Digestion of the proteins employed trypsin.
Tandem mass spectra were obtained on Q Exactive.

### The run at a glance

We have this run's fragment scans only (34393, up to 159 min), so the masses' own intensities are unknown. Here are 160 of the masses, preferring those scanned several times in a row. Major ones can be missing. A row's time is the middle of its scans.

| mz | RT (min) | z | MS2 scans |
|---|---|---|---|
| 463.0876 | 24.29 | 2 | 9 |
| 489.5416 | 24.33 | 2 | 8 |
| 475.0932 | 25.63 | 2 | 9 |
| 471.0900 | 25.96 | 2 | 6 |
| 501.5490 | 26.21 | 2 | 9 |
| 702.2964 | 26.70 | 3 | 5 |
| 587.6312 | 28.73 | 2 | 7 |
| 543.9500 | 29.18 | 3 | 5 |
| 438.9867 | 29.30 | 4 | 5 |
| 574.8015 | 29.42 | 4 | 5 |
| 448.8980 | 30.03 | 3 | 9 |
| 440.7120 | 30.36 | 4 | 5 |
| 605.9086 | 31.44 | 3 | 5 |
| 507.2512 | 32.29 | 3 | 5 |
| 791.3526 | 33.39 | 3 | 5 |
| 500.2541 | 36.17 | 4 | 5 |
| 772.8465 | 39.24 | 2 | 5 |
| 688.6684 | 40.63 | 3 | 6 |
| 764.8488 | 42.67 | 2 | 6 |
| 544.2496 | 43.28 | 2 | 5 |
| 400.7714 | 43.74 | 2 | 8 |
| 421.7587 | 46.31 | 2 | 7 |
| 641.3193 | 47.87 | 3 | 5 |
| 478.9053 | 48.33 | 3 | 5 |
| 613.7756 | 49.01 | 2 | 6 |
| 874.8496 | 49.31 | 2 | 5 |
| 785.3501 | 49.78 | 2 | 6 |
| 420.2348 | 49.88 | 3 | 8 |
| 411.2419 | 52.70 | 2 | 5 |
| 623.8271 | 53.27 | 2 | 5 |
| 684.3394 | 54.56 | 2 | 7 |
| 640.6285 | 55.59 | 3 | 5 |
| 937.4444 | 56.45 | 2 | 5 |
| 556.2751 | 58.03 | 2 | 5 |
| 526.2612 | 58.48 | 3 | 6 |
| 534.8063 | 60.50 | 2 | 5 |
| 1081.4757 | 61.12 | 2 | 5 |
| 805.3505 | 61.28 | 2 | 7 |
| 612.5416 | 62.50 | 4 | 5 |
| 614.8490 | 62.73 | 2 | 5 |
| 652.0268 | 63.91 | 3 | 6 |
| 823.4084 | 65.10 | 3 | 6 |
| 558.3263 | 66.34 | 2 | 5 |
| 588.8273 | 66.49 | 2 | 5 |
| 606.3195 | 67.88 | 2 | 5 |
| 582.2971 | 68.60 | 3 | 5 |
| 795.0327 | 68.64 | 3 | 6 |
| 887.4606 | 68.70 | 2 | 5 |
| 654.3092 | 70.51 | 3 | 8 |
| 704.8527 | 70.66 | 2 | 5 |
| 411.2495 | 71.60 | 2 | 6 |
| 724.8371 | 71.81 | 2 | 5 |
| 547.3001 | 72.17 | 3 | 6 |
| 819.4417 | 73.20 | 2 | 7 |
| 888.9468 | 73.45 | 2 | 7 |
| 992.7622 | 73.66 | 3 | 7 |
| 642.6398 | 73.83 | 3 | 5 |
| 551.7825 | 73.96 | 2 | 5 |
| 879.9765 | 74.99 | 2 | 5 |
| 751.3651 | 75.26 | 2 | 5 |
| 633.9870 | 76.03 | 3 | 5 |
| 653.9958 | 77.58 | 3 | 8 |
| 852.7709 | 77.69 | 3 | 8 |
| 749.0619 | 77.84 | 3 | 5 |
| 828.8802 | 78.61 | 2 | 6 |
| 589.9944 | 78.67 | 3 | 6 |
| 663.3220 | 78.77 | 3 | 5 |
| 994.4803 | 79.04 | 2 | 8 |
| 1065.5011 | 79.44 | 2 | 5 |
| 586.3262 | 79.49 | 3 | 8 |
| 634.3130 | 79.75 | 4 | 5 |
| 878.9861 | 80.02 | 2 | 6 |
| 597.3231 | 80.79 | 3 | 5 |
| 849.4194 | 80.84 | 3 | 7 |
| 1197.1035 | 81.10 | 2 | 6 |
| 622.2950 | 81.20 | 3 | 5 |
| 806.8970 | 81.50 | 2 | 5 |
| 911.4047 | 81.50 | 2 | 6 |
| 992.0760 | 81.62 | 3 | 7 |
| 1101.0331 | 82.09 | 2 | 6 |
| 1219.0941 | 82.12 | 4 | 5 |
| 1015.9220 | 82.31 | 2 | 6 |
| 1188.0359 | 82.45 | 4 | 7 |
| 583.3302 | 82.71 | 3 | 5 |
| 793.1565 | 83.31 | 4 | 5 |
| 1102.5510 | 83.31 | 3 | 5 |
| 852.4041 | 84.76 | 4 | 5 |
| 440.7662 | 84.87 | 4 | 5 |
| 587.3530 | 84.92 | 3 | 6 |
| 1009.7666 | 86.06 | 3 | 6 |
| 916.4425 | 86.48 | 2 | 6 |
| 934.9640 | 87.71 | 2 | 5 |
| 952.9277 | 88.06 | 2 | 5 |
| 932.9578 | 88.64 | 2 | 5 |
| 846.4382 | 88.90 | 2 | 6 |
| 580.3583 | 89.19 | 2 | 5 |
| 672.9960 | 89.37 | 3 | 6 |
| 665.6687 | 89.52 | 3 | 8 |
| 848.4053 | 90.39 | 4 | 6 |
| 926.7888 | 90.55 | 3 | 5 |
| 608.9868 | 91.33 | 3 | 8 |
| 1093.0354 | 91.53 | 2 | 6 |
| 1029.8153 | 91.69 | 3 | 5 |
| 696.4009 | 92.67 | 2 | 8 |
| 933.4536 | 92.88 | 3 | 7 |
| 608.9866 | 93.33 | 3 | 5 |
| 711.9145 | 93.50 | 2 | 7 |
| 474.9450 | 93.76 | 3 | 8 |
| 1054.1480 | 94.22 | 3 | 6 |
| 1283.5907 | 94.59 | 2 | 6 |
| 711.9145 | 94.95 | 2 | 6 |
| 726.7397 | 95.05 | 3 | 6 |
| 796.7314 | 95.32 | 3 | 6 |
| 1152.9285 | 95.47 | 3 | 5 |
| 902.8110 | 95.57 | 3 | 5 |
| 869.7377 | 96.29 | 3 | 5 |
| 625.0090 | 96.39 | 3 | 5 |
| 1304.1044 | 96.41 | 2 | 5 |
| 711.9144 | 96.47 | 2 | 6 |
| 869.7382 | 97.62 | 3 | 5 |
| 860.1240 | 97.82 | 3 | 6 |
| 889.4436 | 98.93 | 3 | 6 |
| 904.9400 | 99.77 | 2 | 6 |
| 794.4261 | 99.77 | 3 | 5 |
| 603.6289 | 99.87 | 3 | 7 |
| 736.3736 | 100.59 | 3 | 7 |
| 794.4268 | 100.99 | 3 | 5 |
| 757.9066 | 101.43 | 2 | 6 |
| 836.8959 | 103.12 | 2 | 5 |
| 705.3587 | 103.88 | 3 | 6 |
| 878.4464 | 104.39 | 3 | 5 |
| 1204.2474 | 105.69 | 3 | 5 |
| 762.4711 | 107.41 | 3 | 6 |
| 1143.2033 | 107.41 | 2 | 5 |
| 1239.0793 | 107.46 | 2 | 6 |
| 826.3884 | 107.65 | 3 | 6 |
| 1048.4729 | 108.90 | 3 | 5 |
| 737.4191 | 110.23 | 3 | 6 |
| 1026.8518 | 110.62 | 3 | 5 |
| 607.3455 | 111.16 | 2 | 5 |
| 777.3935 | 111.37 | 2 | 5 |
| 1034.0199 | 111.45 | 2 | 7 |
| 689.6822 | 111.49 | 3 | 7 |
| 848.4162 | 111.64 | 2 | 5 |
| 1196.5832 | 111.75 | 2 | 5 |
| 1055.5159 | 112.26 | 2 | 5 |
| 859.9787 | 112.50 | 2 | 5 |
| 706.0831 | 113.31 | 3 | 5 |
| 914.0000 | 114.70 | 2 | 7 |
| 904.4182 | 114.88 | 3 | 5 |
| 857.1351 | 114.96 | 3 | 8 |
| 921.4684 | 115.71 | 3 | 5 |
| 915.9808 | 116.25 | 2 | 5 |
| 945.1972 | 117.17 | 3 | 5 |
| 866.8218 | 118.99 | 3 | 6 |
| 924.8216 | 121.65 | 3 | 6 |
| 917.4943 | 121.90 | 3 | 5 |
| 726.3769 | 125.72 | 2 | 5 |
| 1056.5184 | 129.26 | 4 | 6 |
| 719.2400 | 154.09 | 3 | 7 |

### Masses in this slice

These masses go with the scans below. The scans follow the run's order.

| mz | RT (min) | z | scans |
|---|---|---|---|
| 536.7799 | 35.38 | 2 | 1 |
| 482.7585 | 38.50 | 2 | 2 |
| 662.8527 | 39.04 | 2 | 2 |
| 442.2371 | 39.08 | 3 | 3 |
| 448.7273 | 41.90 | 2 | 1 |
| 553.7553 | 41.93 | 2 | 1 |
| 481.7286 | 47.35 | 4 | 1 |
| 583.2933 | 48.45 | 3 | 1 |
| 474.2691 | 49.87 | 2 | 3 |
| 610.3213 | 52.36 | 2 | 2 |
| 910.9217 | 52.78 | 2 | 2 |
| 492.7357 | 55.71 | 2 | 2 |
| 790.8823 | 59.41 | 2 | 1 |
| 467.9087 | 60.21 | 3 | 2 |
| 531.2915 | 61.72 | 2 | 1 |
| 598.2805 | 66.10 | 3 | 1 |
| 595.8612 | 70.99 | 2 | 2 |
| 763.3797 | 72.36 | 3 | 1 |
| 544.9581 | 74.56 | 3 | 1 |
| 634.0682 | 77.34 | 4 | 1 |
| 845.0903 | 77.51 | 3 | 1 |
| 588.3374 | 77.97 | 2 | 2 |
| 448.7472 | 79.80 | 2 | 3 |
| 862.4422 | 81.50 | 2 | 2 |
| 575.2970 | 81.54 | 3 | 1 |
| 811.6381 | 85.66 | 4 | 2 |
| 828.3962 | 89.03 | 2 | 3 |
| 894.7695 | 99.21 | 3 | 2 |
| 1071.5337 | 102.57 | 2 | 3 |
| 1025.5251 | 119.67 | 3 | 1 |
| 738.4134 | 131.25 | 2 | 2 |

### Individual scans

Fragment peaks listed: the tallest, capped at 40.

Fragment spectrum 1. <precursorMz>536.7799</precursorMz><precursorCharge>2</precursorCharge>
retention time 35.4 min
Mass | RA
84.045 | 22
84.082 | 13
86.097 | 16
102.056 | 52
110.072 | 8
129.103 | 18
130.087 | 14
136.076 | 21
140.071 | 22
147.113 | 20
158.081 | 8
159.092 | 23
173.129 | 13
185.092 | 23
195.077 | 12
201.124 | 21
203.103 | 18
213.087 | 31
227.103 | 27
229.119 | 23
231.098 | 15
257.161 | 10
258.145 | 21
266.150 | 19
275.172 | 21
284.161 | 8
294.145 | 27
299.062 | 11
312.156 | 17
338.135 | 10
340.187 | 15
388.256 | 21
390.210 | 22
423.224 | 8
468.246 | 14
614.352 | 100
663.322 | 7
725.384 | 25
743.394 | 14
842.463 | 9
Fragment assignments: y1 (147.113), y2 (275.172), y3 (388.256), y5 (614.352), y6 (743.394), y7 (842.463), b2 (231.098), y1-18 (129.103), y1-17 (130.087), y2-18 (257.161), y2-17 (258.145), y6-18 (725.384), b2-18 (213.087), b3-18 (312.156), a1 (102.056), a2 (203.103), int(TV-28) (173.129), int(TV) (201.124), int(EP) (227.103), int(VE) (229.119), int(PEI) (340.187), int(PEIQ) (468.246), E-18 immonium (84.045), K-17 immonium (84.082), L/I immonium (86.097)
Interpretation: ETVEPEIQK - 0.99

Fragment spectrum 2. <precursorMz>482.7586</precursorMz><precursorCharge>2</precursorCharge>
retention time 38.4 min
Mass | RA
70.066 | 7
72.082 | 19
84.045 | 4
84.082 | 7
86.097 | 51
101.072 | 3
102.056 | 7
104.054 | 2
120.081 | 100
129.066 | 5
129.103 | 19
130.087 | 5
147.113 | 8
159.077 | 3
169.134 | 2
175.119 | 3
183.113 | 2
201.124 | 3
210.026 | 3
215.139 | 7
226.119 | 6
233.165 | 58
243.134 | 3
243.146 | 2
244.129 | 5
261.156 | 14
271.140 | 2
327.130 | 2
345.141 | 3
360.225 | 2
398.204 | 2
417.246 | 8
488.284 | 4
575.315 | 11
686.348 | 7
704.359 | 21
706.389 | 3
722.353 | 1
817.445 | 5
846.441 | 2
Fragment assignments: y1 (147.113), y3 (360.225), y4 (417.246), y5 (488.284), y6 (575.315), y8 (817.445), b7 (704.359), y1-18 (129.103), y1-17 (130.087), y2-18 (243.146), y2-17 (244.129), b7-18 (686.348), a2 (233.165), int(AG-28) (101.072), int(AG) (129.066), int(SA) (159.077), int(LE-28) (215.139), int(LE) (243.134), int(GVN) (271.140), int(ESAG) (345.141), V immonium (72.082), E-18 immonium (84.045), K-17 immonium (84.082), L/I immonium (86.097), E immonium (102.056), F immonium (120.081)
Interpretation: FLESAGVNK - 0.99

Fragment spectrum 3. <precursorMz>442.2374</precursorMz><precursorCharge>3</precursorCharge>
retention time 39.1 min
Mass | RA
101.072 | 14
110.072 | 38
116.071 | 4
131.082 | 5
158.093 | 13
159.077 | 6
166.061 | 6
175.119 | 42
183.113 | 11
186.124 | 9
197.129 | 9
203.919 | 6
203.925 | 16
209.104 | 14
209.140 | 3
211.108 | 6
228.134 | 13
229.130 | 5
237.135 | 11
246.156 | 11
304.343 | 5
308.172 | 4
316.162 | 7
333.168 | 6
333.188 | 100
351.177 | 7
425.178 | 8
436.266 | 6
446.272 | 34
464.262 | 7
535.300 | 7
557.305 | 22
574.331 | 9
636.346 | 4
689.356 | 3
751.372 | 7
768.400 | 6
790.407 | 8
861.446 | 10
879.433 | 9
Fragment assignments: y1 (175.119), y2 (246.156), y3 (333.188), y4 (446.272), y5 (574.331), y6 (689.356), y7 (790.407), y8 (861.446), b2 (228.134), b4 (464.262), b5 (535.300), b6 (636.346), b7 (751.372), b8 (879.433), y1-17 (158.093), y2-17 (229.130), y3-17 (316.162), y5-17 (557.305), b2-17 (211.108), a4 (436.266), int(SA-28) (131.082), int(SA) (159.077), int(HA) (209.104), int(VH-28) (209.140), int(VH) (237.135), int(VHA) (308.172), int(NVH) (351.177), int(HATD) (425.178), Q immonium (101.072), H immonium (110.072)
Interpretation: LNVHATDQISAR - 0.99

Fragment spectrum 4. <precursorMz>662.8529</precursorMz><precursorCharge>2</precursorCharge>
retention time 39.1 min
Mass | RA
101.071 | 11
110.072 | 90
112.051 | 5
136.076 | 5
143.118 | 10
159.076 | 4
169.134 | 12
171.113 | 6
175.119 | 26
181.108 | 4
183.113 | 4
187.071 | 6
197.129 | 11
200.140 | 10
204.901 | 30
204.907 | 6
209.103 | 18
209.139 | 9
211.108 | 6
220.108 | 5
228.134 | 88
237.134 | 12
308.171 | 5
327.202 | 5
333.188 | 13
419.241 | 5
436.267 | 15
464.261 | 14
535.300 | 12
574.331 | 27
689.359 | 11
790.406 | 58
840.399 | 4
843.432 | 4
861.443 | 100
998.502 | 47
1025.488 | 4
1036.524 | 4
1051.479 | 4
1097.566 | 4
The same neutral mass as scan 3, at another charge and at about the same time. The peaks in common include that scan's b4, b5, y1, y3, y5, y6, y7 and y8.
Fragment assignments: y1 (175.119), y3 (333.188), y5 (574.331), y6 (689.359), y7 (790.406), y8 (861.443), y9 (998.502), y10 (1097.566), b2 (228.134), b3 (327.202), b4 (464.261), b5 (535.300), y8-18 (843.432), b2-17 (211.108), a2 (200.140), a4 (436.267), int(SA) (159.076), int(HA-28) (181.108), int(HA) (209.103), int(VH-28) (209.139), int(VH) (237.134), int(VHA) (308.171), Q immonium (101.071), H immonium (110.072)
Interpretation: LNVHATDQISAR - 0.99

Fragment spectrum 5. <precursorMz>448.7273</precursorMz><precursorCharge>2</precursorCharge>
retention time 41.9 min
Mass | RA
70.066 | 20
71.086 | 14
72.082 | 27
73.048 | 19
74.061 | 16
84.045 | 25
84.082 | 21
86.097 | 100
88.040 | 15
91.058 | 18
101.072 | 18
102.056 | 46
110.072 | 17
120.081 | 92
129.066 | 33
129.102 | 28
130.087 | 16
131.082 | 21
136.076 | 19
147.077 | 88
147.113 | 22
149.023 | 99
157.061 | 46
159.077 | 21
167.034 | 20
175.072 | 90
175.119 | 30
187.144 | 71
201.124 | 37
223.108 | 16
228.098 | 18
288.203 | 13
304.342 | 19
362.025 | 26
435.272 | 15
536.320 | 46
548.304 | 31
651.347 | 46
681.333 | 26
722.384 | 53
Fragment assignments: y1 (175.119), y2 (288.203), y3 (435.272), y4 (536.320), y5 (651.347), y6 (722.384), b2 (175.072), b2-18 (157.061), b3-18 (228.098), a2 (147.077), int(SA-28) (131.082), int(SA) (159.077), T immonium (74.061), L/I immonium (86.097), D immonium (88.040), F immonium (120.081)
Interpretation: SSADTFIR - 0.50 / SSADTFLR - 0.50
The I/L forms fit the peaks equally well.

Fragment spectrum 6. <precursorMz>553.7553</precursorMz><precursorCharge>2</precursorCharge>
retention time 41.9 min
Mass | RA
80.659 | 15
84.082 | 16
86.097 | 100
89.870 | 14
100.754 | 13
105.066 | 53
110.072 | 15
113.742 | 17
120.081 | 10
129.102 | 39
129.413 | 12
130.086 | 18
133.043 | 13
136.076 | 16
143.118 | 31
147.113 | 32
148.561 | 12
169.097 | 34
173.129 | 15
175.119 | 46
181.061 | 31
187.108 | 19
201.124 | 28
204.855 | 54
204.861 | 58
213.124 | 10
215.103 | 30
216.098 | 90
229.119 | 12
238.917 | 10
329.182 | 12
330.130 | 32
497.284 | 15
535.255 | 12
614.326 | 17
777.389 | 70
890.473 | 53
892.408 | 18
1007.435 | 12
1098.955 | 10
Fragment assignments: y1 (147.113), y4 (535.255), y6 (777.389), y7 (892.408), y8 (1007.435), b2 (215.103), b3 (330.130), y1-18 (129.102), y1-17 (130.086), a2 (187.108), K-17 immonium (84.082), L/I immonium (86.097), C(cam) immonium (133.043)
Interpretation: VDDLEEC[Carbamidomethyl]VK - 0.99

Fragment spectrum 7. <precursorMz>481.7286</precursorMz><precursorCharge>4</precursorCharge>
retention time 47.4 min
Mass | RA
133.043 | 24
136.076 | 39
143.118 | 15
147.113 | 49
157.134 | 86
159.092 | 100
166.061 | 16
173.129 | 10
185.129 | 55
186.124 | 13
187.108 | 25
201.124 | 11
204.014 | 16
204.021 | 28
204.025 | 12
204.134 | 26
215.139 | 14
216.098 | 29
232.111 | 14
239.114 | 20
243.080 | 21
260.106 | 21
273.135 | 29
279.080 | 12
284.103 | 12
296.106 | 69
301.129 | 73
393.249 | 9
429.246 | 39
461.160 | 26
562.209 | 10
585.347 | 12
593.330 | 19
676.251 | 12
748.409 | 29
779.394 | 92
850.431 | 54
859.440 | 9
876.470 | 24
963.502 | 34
Fragment assignments: y1 (147.113), y2 (204.134), y5 (429.246), y6 (585.347), y7 (748.409), y8 (876.470), y9 (963.502), b2 (260.106), y2-18 (186.124), y2-17 (187.108), y8-17 (859.440), a2 (232.111), int(C[Carbamidomethyl]YH) (461.160), int(C[Carbamidomethyl]YHT) (562.209), C(cam) immonium (133.043), Y immonium (136.076), W immonium (159.092)
Interpretation: VC[Carbamidomethyl]YHTNWSQYRPGAGK - 0.99

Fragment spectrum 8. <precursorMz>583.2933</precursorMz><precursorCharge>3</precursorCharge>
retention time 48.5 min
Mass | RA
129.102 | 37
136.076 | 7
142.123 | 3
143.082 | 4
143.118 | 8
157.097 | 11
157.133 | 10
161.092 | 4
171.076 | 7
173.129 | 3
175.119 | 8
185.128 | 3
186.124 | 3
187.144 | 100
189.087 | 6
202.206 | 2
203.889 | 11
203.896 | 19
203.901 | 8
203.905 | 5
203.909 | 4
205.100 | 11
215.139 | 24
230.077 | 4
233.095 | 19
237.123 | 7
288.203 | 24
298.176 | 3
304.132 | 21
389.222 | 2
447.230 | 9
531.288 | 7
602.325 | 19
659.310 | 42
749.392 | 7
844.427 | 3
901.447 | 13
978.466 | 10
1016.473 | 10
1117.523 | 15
Fragment assignments: y1 (175.119), y6 (659.310), y8 (844.427), y9 (901.447), y10 (1016.473), y11 (1117.523), b2 (215.139), b4 (447.230), b3-18 (298.176), a2 (187.144), int(AI-28) (157.133), int(AI) (185.128), int(GK) (186.124), int(TM-28) (205.100), int(DN) (230.077), int(TM) (233.095), int(TMA) (304.132)
Interpretation: TLTMAITDGGKPDNTGR - 0.99

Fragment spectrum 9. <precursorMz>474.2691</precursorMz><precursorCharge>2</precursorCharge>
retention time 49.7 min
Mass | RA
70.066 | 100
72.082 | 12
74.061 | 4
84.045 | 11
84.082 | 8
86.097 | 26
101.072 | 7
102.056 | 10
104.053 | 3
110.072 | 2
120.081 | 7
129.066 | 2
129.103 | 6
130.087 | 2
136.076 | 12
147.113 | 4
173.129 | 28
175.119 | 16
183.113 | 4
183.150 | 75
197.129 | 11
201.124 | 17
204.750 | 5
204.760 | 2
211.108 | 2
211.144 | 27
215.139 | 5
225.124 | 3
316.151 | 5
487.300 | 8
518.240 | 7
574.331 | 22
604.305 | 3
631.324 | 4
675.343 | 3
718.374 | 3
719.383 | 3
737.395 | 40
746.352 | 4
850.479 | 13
Fragment assignments: y1 (175.119), y5 (487.300), y6 (574.331), y7 (737.395), y8 (850.479), b2 (211.144), y7-18 (719.383), a2 (183.150), P immonium (70.066), L/I immonium (86.097), Y immonium (136.076)
Interpretation: PLYSGLAAR - 0.99

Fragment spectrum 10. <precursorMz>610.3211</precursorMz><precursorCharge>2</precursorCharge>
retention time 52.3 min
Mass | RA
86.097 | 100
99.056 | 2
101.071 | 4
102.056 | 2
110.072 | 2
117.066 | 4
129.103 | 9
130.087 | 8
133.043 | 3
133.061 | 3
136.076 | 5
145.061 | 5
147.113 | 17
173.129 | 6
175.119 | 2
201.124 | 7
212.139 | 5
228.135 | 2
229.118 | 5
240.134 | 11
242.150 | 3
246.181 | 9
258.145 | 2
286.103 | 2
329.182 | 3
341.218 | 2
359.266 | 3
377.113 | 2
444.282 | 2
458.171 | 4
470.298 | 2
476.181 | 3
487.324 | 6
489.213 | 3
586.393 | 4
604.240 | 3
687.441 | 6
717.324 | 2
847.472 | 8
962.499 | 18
Fragment assignments: y1 (147.113), y2 (246.181), y3 (359.266), y4 (487.324), y5 (586.393), y6 (687.441), y7 (847.472), y8 (962.499), b2 (145.061), b3 (258.145), y1-18 (129.103), y1-17 (130.087), y4-17 (470.298), b3-18 (240.134), a2 (117.066), int(SI-28) (173.129), int(SI) (201.124), int(VQ) (228.135), int(ID) (229.118), int(QI) (242.150), int(TVQ) (329.182), int(VQI) (341.218), int(DC[Carbamidomethyl]T) (377.113), int(SIDC[Carbamidomethyl]) (476.181), int(C[Carbamidomethyl]TVQ) (489.213), L/I immonium (86.097), Q immonium (101.071), C(cam) immonium (133.043)
Interpretation: GSIDC[Carbamidomethyl]TVQIVK - 0.99

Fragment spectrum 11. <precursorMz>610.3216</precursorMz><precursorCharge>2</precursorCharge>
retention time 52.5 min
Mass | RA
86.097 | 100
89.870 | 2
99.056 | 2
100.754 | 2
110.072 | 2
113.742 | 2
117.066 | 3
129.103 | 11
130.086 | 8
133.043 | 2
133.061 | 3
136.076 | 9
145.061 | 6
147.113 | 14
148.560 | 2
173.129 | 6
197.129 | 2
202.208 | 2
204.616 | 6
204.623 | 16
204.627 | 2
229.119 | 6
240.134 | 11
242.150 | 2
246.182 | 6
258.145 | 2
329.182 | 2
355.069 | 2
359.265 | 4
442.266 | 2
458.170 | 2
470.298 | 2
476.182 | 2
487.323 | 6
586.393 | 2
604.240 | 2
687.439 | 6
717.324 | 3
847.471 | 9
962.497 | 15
Same precursor as scan 10 and at about the same time. Recurring here: scan 10's y1, y2, y3, y4, y5, y6, y7 and y8.
Fragment assignments: y1 (147.113), y2 (246.182), y3 (359.265), y4 (487.323), y5 (586.393), y6 (687.439), y7 (847.471), y8 (962.497), b2 (145.061), b3 (258.145), y1-18 (129.103), y1-17 (130.086), y4-17 (470.298), b3-18 (240.134), a2 (117.066), int(ID) (229.119), int(QI) (242.150), int(TVQ) (329.182), int(TVQI) (442.266), int(SIDC[Carbamidomethyl]) (476.182), L/I immonium (86.097), C(cam) immonium (133.043)
Interpretation: GSIDC[Carbamidomethyl]TVQIVK - 0.99

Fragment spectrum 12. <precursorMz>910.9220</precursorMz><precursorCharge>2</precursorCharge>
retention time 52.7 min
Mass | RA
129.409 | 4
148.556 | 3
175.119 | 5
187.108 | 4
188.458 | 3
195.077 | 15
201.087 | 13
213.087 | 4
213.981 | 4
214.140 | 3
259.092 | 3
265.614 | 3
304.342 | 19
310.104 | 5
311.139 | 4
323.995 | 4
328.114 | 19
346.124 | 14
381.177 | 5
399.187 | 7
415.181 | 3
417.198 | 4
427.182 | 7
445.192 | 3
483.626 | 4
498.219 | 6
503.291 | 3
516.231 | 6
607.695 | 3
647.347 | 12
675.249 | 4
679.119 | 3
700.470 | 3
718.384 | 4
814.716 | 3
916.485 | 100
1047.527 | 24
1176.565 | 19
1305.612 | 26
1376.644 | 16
Fragment assignments: y1 (175.119), y5 (503.291), y7 (647.347), y8 (718.384), y10 (916.485), y11 (1047.527), y12 (1176.565), y13 (1305.612), y14 (1376.644), b3 (346.124), b4 (445.192), b5 (516.231), b2-18 (213.087), b3-18 (328.114), b4-18 (427.182), b5-18 (498.219), a4 (417.198), int(AE) (201.087), int(EE) (259.092), int(DVAE) (415.181)
Interpretation: ETDVAEEMPTAGSASAVR - 0.99

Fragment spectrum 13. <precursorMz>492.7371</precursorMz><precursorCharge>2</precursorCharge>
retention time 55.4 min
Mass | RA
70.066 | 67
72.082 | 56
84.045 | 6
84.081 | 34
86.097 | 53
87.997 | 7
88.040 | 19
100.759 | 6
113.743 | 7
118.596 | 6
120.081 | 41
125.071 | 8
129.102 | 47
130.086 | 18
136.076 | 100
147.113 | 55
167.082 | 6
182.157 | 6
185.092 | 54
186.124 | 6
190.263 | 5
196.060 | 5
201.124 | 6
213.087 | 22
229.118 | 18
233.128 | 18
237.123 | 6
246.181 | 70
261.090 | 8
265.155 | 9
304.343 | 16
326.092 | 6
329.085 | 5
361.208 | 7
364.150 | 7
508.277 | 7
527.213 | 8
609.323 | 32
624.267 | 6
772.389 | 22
Fragment assignments: y1 (147.113), y2 (246.181), y3 (361.208), y4 (508.277), y5 (609.323), y6 (772.389), b2 (213.087), b5 (624.267), y1-18 (129.102), y1-17 (130.086), a1 (88.040), a2 (185.092), int(TFD) (364.150), int(YTFD) (527.213), P immonium (70.066), V immonium (72.082), K-17 immonium (84.081), F immonium (120.081), Y immonium (136.076)
Interpretation: DPYTFDVK - 0.99

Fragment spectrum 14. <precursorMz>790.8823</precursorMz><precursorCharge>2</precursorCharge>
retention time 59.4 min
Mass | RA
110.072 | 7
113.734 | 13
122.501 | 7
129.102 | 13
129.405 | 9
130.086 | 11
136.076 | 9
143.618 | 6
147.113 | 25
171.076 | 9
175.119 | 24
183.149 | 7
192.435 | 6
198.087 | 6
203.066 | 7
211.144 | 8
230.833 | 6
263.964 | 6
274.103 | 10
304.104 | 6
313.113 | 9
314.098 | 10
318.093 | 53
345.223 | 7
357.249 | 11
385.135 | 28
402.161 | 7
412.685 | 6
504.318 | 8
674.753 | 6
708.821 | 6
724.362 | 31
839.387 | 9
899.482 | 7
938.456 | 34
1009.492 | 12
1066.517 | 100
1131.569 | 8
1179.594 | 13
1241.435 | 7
Fragment assignments: y1 (175.119), y3 (345.223), y6 (724.362), y7 (839.387), y8 (938.456), y9 (1009.492), y10 (1066.517), y11 (1179.594), b4 (402.161), b2-18 (198.087), b3-18 (313.113), b3-17 (314.098), b4-17 (385.135), int(SD) (203.066), int(SDA) (274.103), Y immonium (136.076)
Interpretation: QSDALGAVDYSEAVR - 0.99

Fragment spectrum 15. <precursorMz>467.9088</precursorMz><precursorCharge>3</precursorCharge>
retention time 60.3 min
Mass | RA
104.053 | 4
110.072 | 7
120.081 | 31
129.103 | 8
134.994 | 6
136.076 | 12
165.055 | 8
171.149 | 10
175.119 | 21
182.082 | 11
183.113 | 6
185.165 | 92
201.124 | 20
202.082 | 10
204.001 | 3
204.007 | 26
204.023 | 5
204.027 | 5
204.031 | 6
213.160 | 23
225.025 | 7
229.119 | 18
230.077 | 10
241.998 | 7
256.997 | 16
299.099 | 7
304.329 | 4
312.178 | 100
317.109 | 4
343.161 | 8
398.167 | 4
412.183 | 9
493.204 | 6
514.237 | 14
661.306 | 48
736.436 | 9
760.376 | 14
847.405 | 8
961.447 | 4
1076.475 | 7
Fragment assignments: y1 (175.119), y2 (312.178), y4 (514.237), y5 (661.306), y6 (760.376), y7 (847.405), y8 (961.447), y9 (1076.475), b2 (213.160), a2 (185.165), int(LD-28) (201.124), int(NS) (202.082), int(LD) (229.119), int(DN) (230.077), int(DNS-18) (299.099), int(DNS) (317.109), int(LDN) (343.161), H immonium (110.072), F immonium (120.081)
Interpretation: IVLDNSVFSDHR - 0.99

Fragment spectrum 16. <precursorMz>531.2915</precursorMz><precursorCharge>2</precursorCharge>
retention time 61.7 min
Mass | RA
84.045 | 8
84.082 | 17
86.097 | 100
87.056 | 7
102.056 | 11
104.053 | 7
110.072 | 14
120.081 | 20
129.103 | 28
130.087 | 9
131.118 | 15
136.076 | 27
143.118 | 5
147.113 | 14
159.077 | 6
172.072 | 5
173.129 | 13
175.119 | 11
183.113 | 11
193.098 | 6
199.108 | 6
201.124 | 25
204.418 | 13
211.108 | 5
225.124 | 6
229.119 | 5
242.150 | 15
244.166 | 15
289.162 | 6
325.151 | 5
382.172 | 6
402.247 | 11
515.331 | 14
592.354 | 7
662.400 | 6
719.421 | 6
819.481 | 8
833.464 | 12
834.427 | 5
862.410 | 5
Fragment assignments: y1 (175.119), y2 (289.162), y3 (402.247), y4 (515.331), y5 (662.400), y6 (719.421), y7 (833.464), b2 (229.119), b2-18 (211.108), b3-18 (325.151), b4-18 (382.172), a1 (102.056), a2 (201.124), int(NG) (172.072), E-18 immonium (84.045), L/I immonium (86.097), N immonium (87.056), F immonium (120.081)
Interpretation: EVNGFLLNR - 0.99

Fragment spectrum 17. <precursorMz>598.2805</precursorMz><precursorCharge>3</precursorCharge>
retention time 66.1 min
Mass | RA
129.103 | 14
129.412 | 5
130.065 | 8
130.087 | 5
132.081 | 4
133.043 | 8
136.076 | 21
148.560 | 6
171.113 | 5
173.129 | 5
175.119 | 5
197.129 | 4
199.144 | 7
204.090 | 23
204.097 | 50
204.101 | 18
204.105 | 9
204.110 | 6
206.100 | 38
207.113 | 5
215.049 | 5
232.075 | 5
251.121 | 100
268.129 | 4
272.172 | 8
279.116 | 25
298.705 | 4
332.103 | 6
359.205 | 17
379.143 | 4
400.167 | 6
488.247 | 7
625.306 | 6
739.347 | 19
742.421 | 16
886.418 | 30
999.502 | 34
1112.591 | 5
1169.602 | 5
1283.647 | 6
Fragment assignments: y1 (175.119), y2 (272.172), y3 (359.205), y4 (488.247), y5 (625.306), y6 (739.347), y7 (886.418), y8 (999.502), y9 (1112.591), y10 (1169.602), y11 (1283.647), b2 (279.116), a2 (251.121), int(GI) (171.113), int(AC[Carbamidomethyl]) (232.075), int(C[Carbamidomethyl]NG) (332.103), int(FAC[Carbamidomethyl]) (379.143), C(cam) immonium (133.043)
Interpretation: MFAC[Carbamidomethyl]NGILFNHESPR - 0.99

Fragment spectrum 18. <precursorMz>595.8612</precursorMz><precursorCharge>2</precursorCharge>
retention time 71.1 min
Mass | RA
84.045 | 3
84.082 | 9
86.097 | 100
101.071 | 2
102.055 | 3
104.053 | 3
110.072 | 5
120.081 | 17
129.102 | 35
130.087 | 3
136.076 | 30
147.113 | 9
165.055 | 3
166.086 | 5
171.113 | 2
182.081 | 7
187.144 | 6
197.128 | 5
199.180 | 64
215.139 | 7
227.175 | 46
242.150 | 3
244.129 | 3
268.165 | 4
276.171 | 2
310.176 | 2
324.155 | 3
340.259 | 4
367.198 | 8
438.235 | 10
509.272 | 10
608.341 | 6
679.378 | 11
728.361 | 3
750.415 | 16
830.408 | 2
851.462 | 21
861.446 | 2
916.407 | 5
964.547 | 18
Fragment assignments: y1 (147.113), y2 (310.176), y3 (367.198), y4 (438.235), y5 (509.272), y6 (608.341), y7 (679.378), y8 (750.415), y9 (851.462), y10 (964.547), b2 (227.175), b3 (340.259), y1-18 (129.102), y1-17 (130.087), a2 (199.180), int(AV) (171.113), int(LT-28) (187.144), int(LT-18) (197.128), int(LT) (215.139), int(AAV) (242.150), int(TAA) (244.129), K-17 immonium (84.082), L/I immonium (86.097), Y immonium (136.076)
Interpretation: LLLTAAVAAGYK - 0.99

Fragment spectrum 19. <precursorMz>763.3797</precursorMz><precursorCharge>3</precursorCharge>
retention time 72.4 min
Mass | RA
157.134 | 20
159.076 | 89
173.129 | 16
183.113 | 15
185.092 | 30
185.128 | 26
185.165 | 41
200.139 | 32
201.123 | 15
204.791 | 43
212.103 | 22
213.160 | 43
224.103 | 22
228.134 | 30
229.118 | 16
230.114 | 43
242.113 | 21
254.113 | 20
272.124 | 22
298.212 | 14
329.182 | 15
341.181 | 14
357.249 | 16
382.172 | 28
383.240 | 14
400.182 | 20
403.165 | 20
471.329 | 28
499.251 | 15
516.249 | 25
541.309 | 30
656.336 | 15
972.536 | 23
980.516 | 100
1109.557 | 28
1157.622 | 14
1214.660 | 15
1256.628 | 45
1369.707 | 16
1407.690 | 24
Fragment assignments: none made
Interpretation: no peptide assigned

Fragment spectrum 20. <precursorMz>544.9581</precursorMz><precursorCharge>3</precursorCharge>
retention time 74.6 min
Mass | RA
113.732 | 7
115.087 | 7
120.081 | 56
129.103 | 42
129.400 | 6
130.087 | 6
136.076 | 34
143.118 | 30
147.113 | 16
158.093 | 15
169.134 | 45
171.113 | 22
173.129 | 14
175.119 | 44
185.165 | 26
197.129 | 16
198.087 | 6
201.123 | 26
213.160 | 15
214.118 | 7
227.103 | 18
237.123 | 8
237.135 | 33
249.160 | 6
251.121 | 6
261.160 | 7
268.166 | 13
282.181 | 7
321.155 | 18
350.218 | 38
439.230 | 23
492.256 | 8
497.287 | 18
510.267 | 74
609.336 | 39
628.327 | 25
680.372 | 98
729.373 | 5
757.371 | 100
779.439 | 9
Fragment assignments: y1 (175.119), y3 (439.230), y4 (510.267), y5 (609.336), y6 (680.372), y7 (779.439), b2 (237.135), b3 (350.218), b4 (497.287), b5 (628.327), b6 (757.371), y1-17 (158.093), y2-17 (321.155), y4-18 (492.256), a6 (729.373), int(VA-28) (143.118), int(PV-28) (169.134), int(VA) (171.113), int(PV) (197.129), int(EP) (227.103), int(LF) (261.160), int(PVA) (268.166), F immonium (120.081), Y immonium (136.076)
Interpretation: VHLFMEPVAVATYR - 0.99

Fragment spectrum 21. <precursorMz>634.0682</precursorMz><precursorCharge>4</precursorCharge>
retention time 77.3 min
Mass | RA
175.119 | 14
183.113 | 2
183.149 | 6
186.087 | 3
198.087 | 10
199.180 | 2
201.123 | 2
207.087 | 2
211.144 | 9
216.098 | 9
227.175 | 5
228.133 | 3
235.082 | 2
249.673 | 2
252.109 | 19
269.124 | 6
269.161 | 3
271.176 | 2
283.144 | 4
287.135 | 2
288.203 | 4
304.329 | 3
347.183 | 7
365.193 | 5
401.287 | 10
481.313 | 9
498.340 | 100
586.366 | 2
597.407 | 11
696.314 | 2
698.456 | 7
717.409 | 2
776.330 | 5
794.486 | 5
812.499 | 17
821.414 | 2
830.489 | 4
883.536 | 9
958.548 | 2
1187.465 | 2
Fragment assignments: y1 (175.119), y2 (288.203), y3 (401.287), y4 (498.340), y4(2+) (249.673), y5 (597.407), y6 (698.456), y7 (812.499), y8 (883.536), b2 (252.109), b3 (365.193), b6 (821.414), b11(2+) (696.314), b12(2+) (776.330), y2-17 (271.176), y4-17 (481.313), y7-18 (794.486), b2-17 (235.082), b3-18 (347.183), int(TV-18) (183.113), int(PL-28) (183.149), int(AN) (186.087), int(NT-18) (198.087), int(LI-28) (199.180), int(TV) (201.123), int(PL) (211.144), int(NT) (216.098), int(LI) (227.175), int(NL) (228.133), int(ANT-18) (269.124), int(ANT) (287.135)
Interpretation: HNLWNRPGWDDC[Carbamidomethyl]VANTVPLIR - 0.99

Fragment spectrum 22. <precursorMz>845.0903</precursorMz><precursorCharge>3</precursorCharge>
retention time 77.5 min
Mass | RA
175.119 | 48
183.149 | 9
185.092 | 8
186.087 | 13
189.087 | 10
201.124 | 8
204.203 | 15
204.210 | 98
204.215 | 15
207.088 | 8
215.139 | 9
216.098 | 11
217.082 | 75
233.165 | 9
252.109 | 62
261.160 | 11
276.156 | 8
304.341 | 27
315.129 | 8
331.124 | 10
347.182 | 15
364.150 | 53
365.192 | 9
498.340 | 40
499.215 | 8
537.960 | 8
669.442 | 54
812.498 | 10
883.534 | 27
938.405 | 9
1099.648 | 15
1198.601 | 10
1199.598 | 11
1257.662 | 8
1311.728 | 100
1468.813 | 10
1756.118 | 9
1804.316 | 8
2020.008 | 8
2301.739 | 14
The same neutral mass as scan 21, in a different charge state and at about the same time. Recurring here: that scan's b2, b3, y1, y4, y7 and y8.
Fragment assignments: y1 (175.119), y4 (498.340), y7 (812.498), y8 (883.534), y11 (1257.662), y20(2+) (1198.601), b2 (252.109), b3 (365.192), b3-18 (347.182)
Interpretation: HNLWNRPGWDDC[Carbamidomethyl]VANTVPLIR - 0.90

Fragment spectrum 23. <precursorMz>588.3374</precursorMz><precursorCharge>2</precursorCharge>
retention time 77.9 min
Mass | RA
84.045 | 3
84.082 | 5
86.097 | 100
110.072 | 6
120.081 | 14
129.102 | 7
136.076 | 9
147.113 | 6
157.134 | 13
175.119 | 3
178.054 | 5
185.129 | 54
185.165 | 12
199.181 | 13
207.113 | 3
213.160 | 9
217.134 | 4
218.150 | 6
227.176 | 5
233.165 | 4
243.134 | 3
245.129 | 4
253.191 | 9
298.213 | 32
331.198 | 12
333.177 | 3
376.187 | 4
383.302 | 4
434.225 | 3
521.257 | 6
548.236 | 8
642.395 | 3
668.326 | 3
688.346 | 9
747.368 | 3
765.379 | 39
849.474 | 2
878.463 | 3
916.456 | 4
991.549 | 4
Fragment assignments: y1 (147.113), y2 (218.150), y3 (333.177), y4 (434.225), y5 (521.257), y6 (668.326), y7 (765.379), y8 (878.463), y9 (991.549), b2 (185.129), b3 (298.213), y1-18 (129.102), y7-18 (747.368), a2 (157.134), int(LI-28) (199.181), int(PF-28) (217.134), int(LI) (227.176), int(PF) (245.129), int(PFSTD) (548.236), K-17 immonium (84.082), L/I immonium (86.097), F immonium (120.081)
Interpretation: IALIPFSTDAK - 0.99

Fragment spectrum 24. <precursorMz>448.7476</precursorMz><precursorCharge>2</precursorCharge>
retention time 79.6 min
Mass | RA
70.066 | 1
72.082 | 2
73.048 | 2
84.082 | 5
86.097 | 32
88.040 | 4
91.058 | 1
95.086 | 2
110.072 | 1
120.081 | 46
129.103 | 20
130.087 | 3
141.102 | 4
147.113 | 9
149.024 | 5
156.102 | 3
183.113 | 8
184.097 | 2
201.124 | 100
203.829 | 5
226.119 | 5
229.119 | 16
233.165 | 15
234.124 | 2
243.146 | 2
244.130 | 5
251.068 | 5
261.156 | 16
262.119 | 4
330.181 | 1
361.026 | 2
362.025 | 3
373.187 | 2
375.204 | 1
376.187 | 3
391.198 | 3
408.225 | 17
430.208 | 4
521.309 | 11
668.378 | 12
Fragment assignments: y1 (147.113), y2 (261.156), y3 (408.225), y4 (521.309), y5 (668.378), b2 (229.119), b3 (376.187), y1-18 (129.103), y1-17 (130.087), y2-18 (243.146), y2-17 (244.130), y3-17 (391.198), a1 (88.040), a2 (201.124), int(FN-28) (234.124), int(FN) (262.119), int(LFN) (375.204), K-17 immonium (84.082), L/I immonium (86.097), F immonium (120.081)
Interpretation: DLFLFNK - 0.85

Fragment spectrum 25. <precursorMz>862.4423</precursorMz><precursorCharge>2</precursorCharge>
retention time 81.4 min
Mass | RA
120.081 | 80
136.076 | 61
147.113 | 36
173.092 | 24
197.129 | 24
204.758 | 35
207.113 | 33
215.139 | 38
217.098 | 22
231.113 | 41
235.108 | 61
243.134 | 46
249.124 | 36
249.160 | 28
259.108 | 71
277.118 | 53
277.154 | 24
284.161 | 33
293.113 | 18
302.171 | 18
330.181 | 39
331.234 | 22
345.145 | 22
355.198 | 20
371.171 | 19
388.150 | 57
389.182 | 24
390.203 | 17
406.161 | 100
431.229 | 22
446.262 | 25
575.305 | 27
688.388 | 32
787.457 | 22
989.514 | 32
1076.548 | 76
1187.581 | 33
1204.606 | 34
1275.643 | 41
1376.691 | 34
Fragment assignments: y1 (147.113), y3 (331.234), y4 (446.262), y5 (575.305), y6 (688.388), y7 (787.457), y9 (989.514), y10 (1076.548), y11 (1204.606), y12 (1275.643), y13 (1376.691), b2 (235.108), y11-17 (1187.581), b2-18 (217.098), b3-18 (330.181), b4-18 (431.229), a2 (207.113), int(TA) (173.092), int(IT-18) (197.129), int(IT) (215.139), int(LE) (243.134), int(SIT-18) (284.161), int(SIT) (302.171), F immonium (120.081)
Interpretation: FSITAQSSDVLEDAIK - 0.99

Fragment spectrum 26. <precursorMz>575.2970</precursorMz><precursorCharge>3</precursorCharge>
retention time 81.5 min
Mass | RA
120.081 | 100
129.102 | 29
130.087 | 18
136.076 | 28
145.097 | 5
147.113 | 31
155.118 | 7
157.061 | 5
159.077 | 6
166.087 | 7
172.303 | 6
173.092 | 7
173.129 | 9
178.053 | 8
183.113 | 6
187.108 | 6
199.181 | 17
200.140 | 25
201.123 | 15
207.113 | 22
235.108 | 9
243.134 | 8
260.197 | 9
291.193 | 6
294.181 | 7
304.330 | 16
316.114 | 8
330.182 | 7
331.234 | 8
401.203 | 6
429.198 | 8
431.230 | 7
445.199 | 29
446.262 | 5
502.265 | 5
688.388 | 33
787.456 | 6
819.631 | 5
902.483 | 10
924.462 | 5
Same neutral mass as scan 25, in a different charge state and at about the same time. The peaks in common include scan 25's b2, y1, y3, y4, y6 and y7.
Fragment assignments: y1 (147.113), y2 (260.197), y3 (331.234), y4 (446.262), y6 (688.388), y7 (787.456), y8 (902.483), b2 (235.108), y1-18 (129.102), y1-17 (130.087), b3-18 (330.182), b4-18 (431.230), b5-18 (502.265), a2 (207.113), int(TA-28) (145.097), int(TA) (173.092), int(SI-28) (173.129), int(SI-18) (183.113), int(SI) (201.123), int(LE) (243.134), int(EDA) (316.114), int(LEDA) (429.198), F immonium (120.081)
Interpretation: FSITAQSSDVLEDAIK - 0.99

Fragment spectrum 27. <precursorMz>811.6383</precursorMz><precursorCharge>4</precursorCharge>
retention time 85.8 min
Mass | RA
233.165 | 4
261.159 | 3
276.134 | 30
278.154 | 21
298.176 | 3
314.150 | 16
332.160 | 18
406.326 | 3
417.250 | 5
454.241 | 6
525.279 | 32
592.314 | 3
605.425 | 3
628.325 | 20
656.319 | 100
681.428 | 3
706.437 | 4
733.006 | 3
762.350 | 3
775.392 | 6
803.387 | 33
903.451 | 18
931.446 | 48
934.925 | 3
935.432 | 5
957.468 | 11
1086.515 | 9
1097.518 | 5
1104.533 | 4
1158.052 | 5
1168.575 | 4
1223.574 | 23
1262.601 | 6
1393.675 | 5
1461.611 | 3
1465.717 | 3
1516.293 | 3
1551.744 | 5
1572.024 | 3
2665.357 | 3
Fragment assignments: none made
Interpretation: unassigned

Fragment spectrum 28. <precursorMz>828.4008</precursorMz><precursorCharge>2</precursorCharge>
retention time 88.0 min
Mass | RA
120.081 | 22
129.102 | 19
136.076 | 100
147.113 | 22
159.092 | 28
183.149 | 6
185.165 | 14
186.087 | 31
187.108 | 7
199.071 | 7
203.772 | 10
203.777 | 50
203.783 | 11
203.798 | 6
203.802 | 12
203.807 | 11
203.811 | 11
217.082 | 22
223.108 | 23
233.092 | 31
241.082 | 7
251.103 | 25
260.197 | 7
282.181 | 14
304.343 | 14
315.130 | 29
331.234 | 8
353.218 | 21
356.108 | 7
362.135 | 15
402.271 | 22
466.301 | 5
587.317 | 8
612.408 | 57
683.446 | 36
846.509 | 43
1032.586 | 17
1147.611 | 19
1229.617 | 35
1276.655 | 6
Fragment assignments: y1 (147.113), y2 (260.197), y3 (331.234), y4 (402.271), y6 (612.408), y7 (683.446), y8 (846.509), y9 (1032.586), y10 (1147.611), y11 (1276.655), b2 (251.103), y1-18 (129.102), b2-18 (233.092), b3-18 (362.135), a2 (223.108), int(SE-18) (199.071), int(SE) (217.082), int(API) (282.181), int(APIA) (353.218), int(PIAAL) (466.301), Y immonium (136.076), W immonium (159.092)
Interpretation: YSEEDWYAPIAALK - 0.99

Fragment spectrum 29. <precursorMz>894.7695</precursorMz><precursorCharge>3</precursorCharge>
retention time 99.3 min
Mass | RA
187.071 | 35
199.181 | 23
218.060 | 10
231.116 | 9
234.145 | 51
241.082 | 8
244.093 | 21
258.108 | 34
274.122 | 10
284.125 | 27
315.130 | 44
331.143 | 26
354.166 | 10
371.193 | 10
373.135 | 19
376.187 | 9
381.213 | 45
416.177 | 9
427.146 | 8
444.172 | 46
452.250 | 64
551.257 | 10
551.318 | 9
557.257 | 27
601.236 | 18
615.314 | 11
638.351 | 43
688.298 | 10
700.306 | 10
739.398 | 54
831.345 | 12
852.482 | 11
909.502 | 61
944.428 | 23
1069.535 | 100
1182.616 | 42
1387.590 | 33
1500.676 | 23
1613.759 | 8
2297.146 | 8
Fragment assignments: y2 (234.145), y3 (381.213), y4 (452.250), y5 (551.318), y6 (638.351), y7 (739.398), y8 (852.482), y9 (909.502), y10 (1069.535), y11 (1182.616), b2 (187.071), b3 (315.130), b4 (444.172), b5 (557.257), b6 (688.298), b12 (1387.590), b13 (1500.676), b14 (1613.759), b4-17 (427.146), a4 (416.177), int(C[Carbamidomethyl]G) (218.060), int(MV) (231.116), int(DQ) (244.093), int(QE) (258.108), int(IC[Carbamidomethyl]) (274.122), int(IC[Carbamidomethyl]G) (331.143), int(QEL) (371.193), int(DQE) (373.135)
Interpretation: ADQELMVYAHDNIIC[Carbamidomethyl]GITSVAFSK - 0.99

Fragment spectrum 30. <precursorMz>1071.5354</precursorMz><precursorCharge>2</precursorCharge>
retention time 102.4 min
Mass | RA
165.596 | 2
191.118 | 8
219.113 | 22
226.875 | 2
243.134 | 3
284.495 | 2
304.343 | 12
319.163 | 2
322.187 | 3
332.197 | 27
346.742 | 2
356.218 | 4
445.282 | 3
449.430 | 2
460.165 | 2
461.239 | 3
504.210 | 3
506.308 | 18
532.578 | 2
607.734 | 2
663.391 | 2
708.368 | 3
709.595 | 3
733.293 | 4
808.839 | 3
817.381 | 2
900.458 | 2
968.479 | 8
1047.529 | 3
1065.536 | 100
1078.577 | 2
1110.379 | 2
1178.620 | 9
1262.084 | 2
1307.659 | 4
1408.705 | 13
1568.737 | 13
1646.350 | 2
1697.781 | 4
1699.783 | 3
Fragment assignments: y2 (322.187), y4 (506.308), y6 (708.368), y8 (968.479), y9 (1065.536), y10 (1178.620), y11 (1307.659), y12 (1408.705), y13 (1568.737), y14 (1697.781), b2 (219.113), b3 (332.197), b4 (445.282), y9-18 (1047.529), a2 (191.118), int(LE) (243.134), int(LLE) (356.218), int(LEC[Carbamidomethyl]T) (504.210)
Interpretation: AFLLEC[Carbamidomethyl]TELPPYSDAIRF - 0.99

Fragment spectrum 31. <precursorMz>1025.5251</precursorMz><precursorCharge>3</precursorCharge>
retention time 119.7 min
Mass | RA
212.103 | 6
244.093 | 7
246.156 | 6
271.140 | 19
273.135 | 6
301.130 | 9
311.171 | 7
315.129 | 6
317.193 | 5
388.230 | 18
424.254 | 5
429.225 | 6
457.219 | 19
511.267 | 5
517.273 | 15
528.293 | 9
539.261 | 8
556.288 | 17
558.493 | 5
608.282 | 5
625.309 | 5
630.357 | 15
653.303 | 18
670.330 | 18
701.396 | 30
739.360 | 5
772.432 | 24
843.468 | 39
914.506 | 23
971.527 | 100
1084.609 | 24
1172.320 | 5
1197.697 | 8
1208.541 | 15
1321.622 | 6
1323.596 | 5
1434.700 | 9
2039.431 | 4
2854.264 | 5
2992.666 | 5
Fragment assignments: y2 (246.156), y3 (317.193), y4 (388.230), y5 (517.273), y6 (630.357), y7 (701.396), y8 (772.432), y9 (843.468), y10 (914.506), y11 (971.527), y12 (1084.609), y13 (1197.697), b3 (271.140), b4 (457.219), b5 (556.288), b6 (670.330), b12 (1321.622), b13 (1434.700), b5-17 (539.261), b6-17 (653.303), a4 (429.225), a5 (528.293), int(NP) (212.103), int(EN) (244.093), int(NW-28) (273.135), int(NW) (301.130), int(VNP) (311.171), int(AEN) (315.129), int(PNVI) (424.254)
Interpretation: GVNWVNPEDPNVIAENELLGAAAAIEAAAR - 0.99

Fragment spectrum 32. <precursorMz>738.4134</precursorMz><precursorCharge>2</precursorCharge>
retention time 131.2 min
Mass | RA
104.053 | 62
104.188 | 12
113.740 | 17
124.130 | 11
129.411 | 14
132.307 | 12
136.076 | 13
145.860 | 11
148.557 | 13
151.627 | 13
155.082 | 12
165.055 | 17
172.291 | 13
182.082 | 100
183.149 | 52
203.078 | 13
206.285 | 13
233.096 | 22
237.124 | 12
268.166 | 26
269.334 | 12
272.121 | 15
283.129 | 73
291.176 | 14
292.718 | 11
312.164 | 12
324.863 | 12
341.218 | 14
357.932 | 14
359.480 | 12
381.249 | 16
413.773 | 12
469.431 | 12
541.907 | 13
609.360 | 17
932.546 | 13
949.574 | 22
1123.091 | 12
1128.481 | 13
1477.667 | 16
Fragment assignments: y1 (182.082), y2 (283.129), b3 (268.166), b4 (381.249), b6 (609.360), b9 (949.574), b9-17 (932.546), int(GP) (155.082), int(MT) (233.096), int(ILN) (341.218), M immonium (104.053), Y immonium (136.076)
Interpretation: IGPILDILNLMTY - 0.99

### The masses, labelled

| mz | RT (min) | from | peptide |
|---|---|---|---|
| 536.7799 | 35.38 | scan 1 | ETVEPEIQK |
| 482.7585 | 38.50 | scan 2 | FLESAGVNK |
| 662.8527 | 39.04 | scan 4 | LNVHATDQISAR |
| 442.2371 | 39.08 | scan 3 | LNVHATDQISAR |
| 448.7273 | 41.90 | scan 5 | SSADTFIR (I or L uncertain) |
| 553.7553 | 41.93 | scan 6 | VDDLEEC[Carbamidomethyl]VK |
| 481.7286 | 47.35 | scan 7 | VC[Carbamidomethyl]YHTNWSQYRPGAGK |
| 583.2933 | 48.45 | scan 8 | TLTMAITDGGKPDNTGR |
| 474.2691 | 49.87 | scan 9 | PLYSGLAAR |
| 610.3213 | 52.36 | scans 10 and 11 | GSIDC[Carbamidomethyl]TVQIVK |
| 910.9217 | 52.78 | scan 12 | ETDVAEEMPTAGSASAVR |
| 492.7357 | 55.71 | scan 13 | DPYTFDVK |
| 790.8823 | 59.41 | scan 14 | QSDALGAVDYSEAVR |
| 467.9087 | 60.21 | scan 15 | IVLDNSVFSDHR |
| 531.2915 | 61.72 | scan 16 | EVNGFLLNR |
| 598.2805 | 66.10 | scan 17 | MFAC[Carbamidomethyl]NGILFNHESPR |
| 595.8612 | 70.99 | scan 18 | LLLTAAVAAGYK |
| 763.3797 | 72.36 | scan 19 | unlabelled |
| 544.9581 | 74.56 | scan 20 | VHLFMEPVAVATYR |
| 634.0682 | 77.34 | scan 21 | HNLWNRPGWDDC[Carbamidomethyl]VANTVPLIR |
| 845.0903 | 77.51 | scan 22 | HNLWNRPGWDDC[Carbamidomethyl]VANTVPLIR |
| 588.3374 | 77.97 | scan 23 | IALIPFSTDAK |
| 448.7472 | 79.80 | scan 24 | DLFLFNK |
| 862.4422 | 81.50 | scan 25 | FSITAQSSDVLEDAIK |
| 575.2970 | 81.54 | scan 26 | FSITAQSSDVLEDAIK |
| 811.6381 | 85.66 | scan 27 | unlabelled |
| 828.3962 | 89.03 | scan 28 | YSEEDWYAPIAALK |
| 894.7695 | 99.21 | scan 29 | ADQELMVYAHDNIIC[Carbamidomethyl]GITSVAFSK |
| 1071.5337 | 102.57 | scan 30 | AFLLEC[Carbamidomethyl]TELPPYSDAIRF |
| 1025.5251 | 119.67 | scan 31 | GVNWVNPEDPNVIAENELLGAAAAIEAAAR |
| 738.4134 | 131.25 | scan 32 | IGPILDILNLMTY |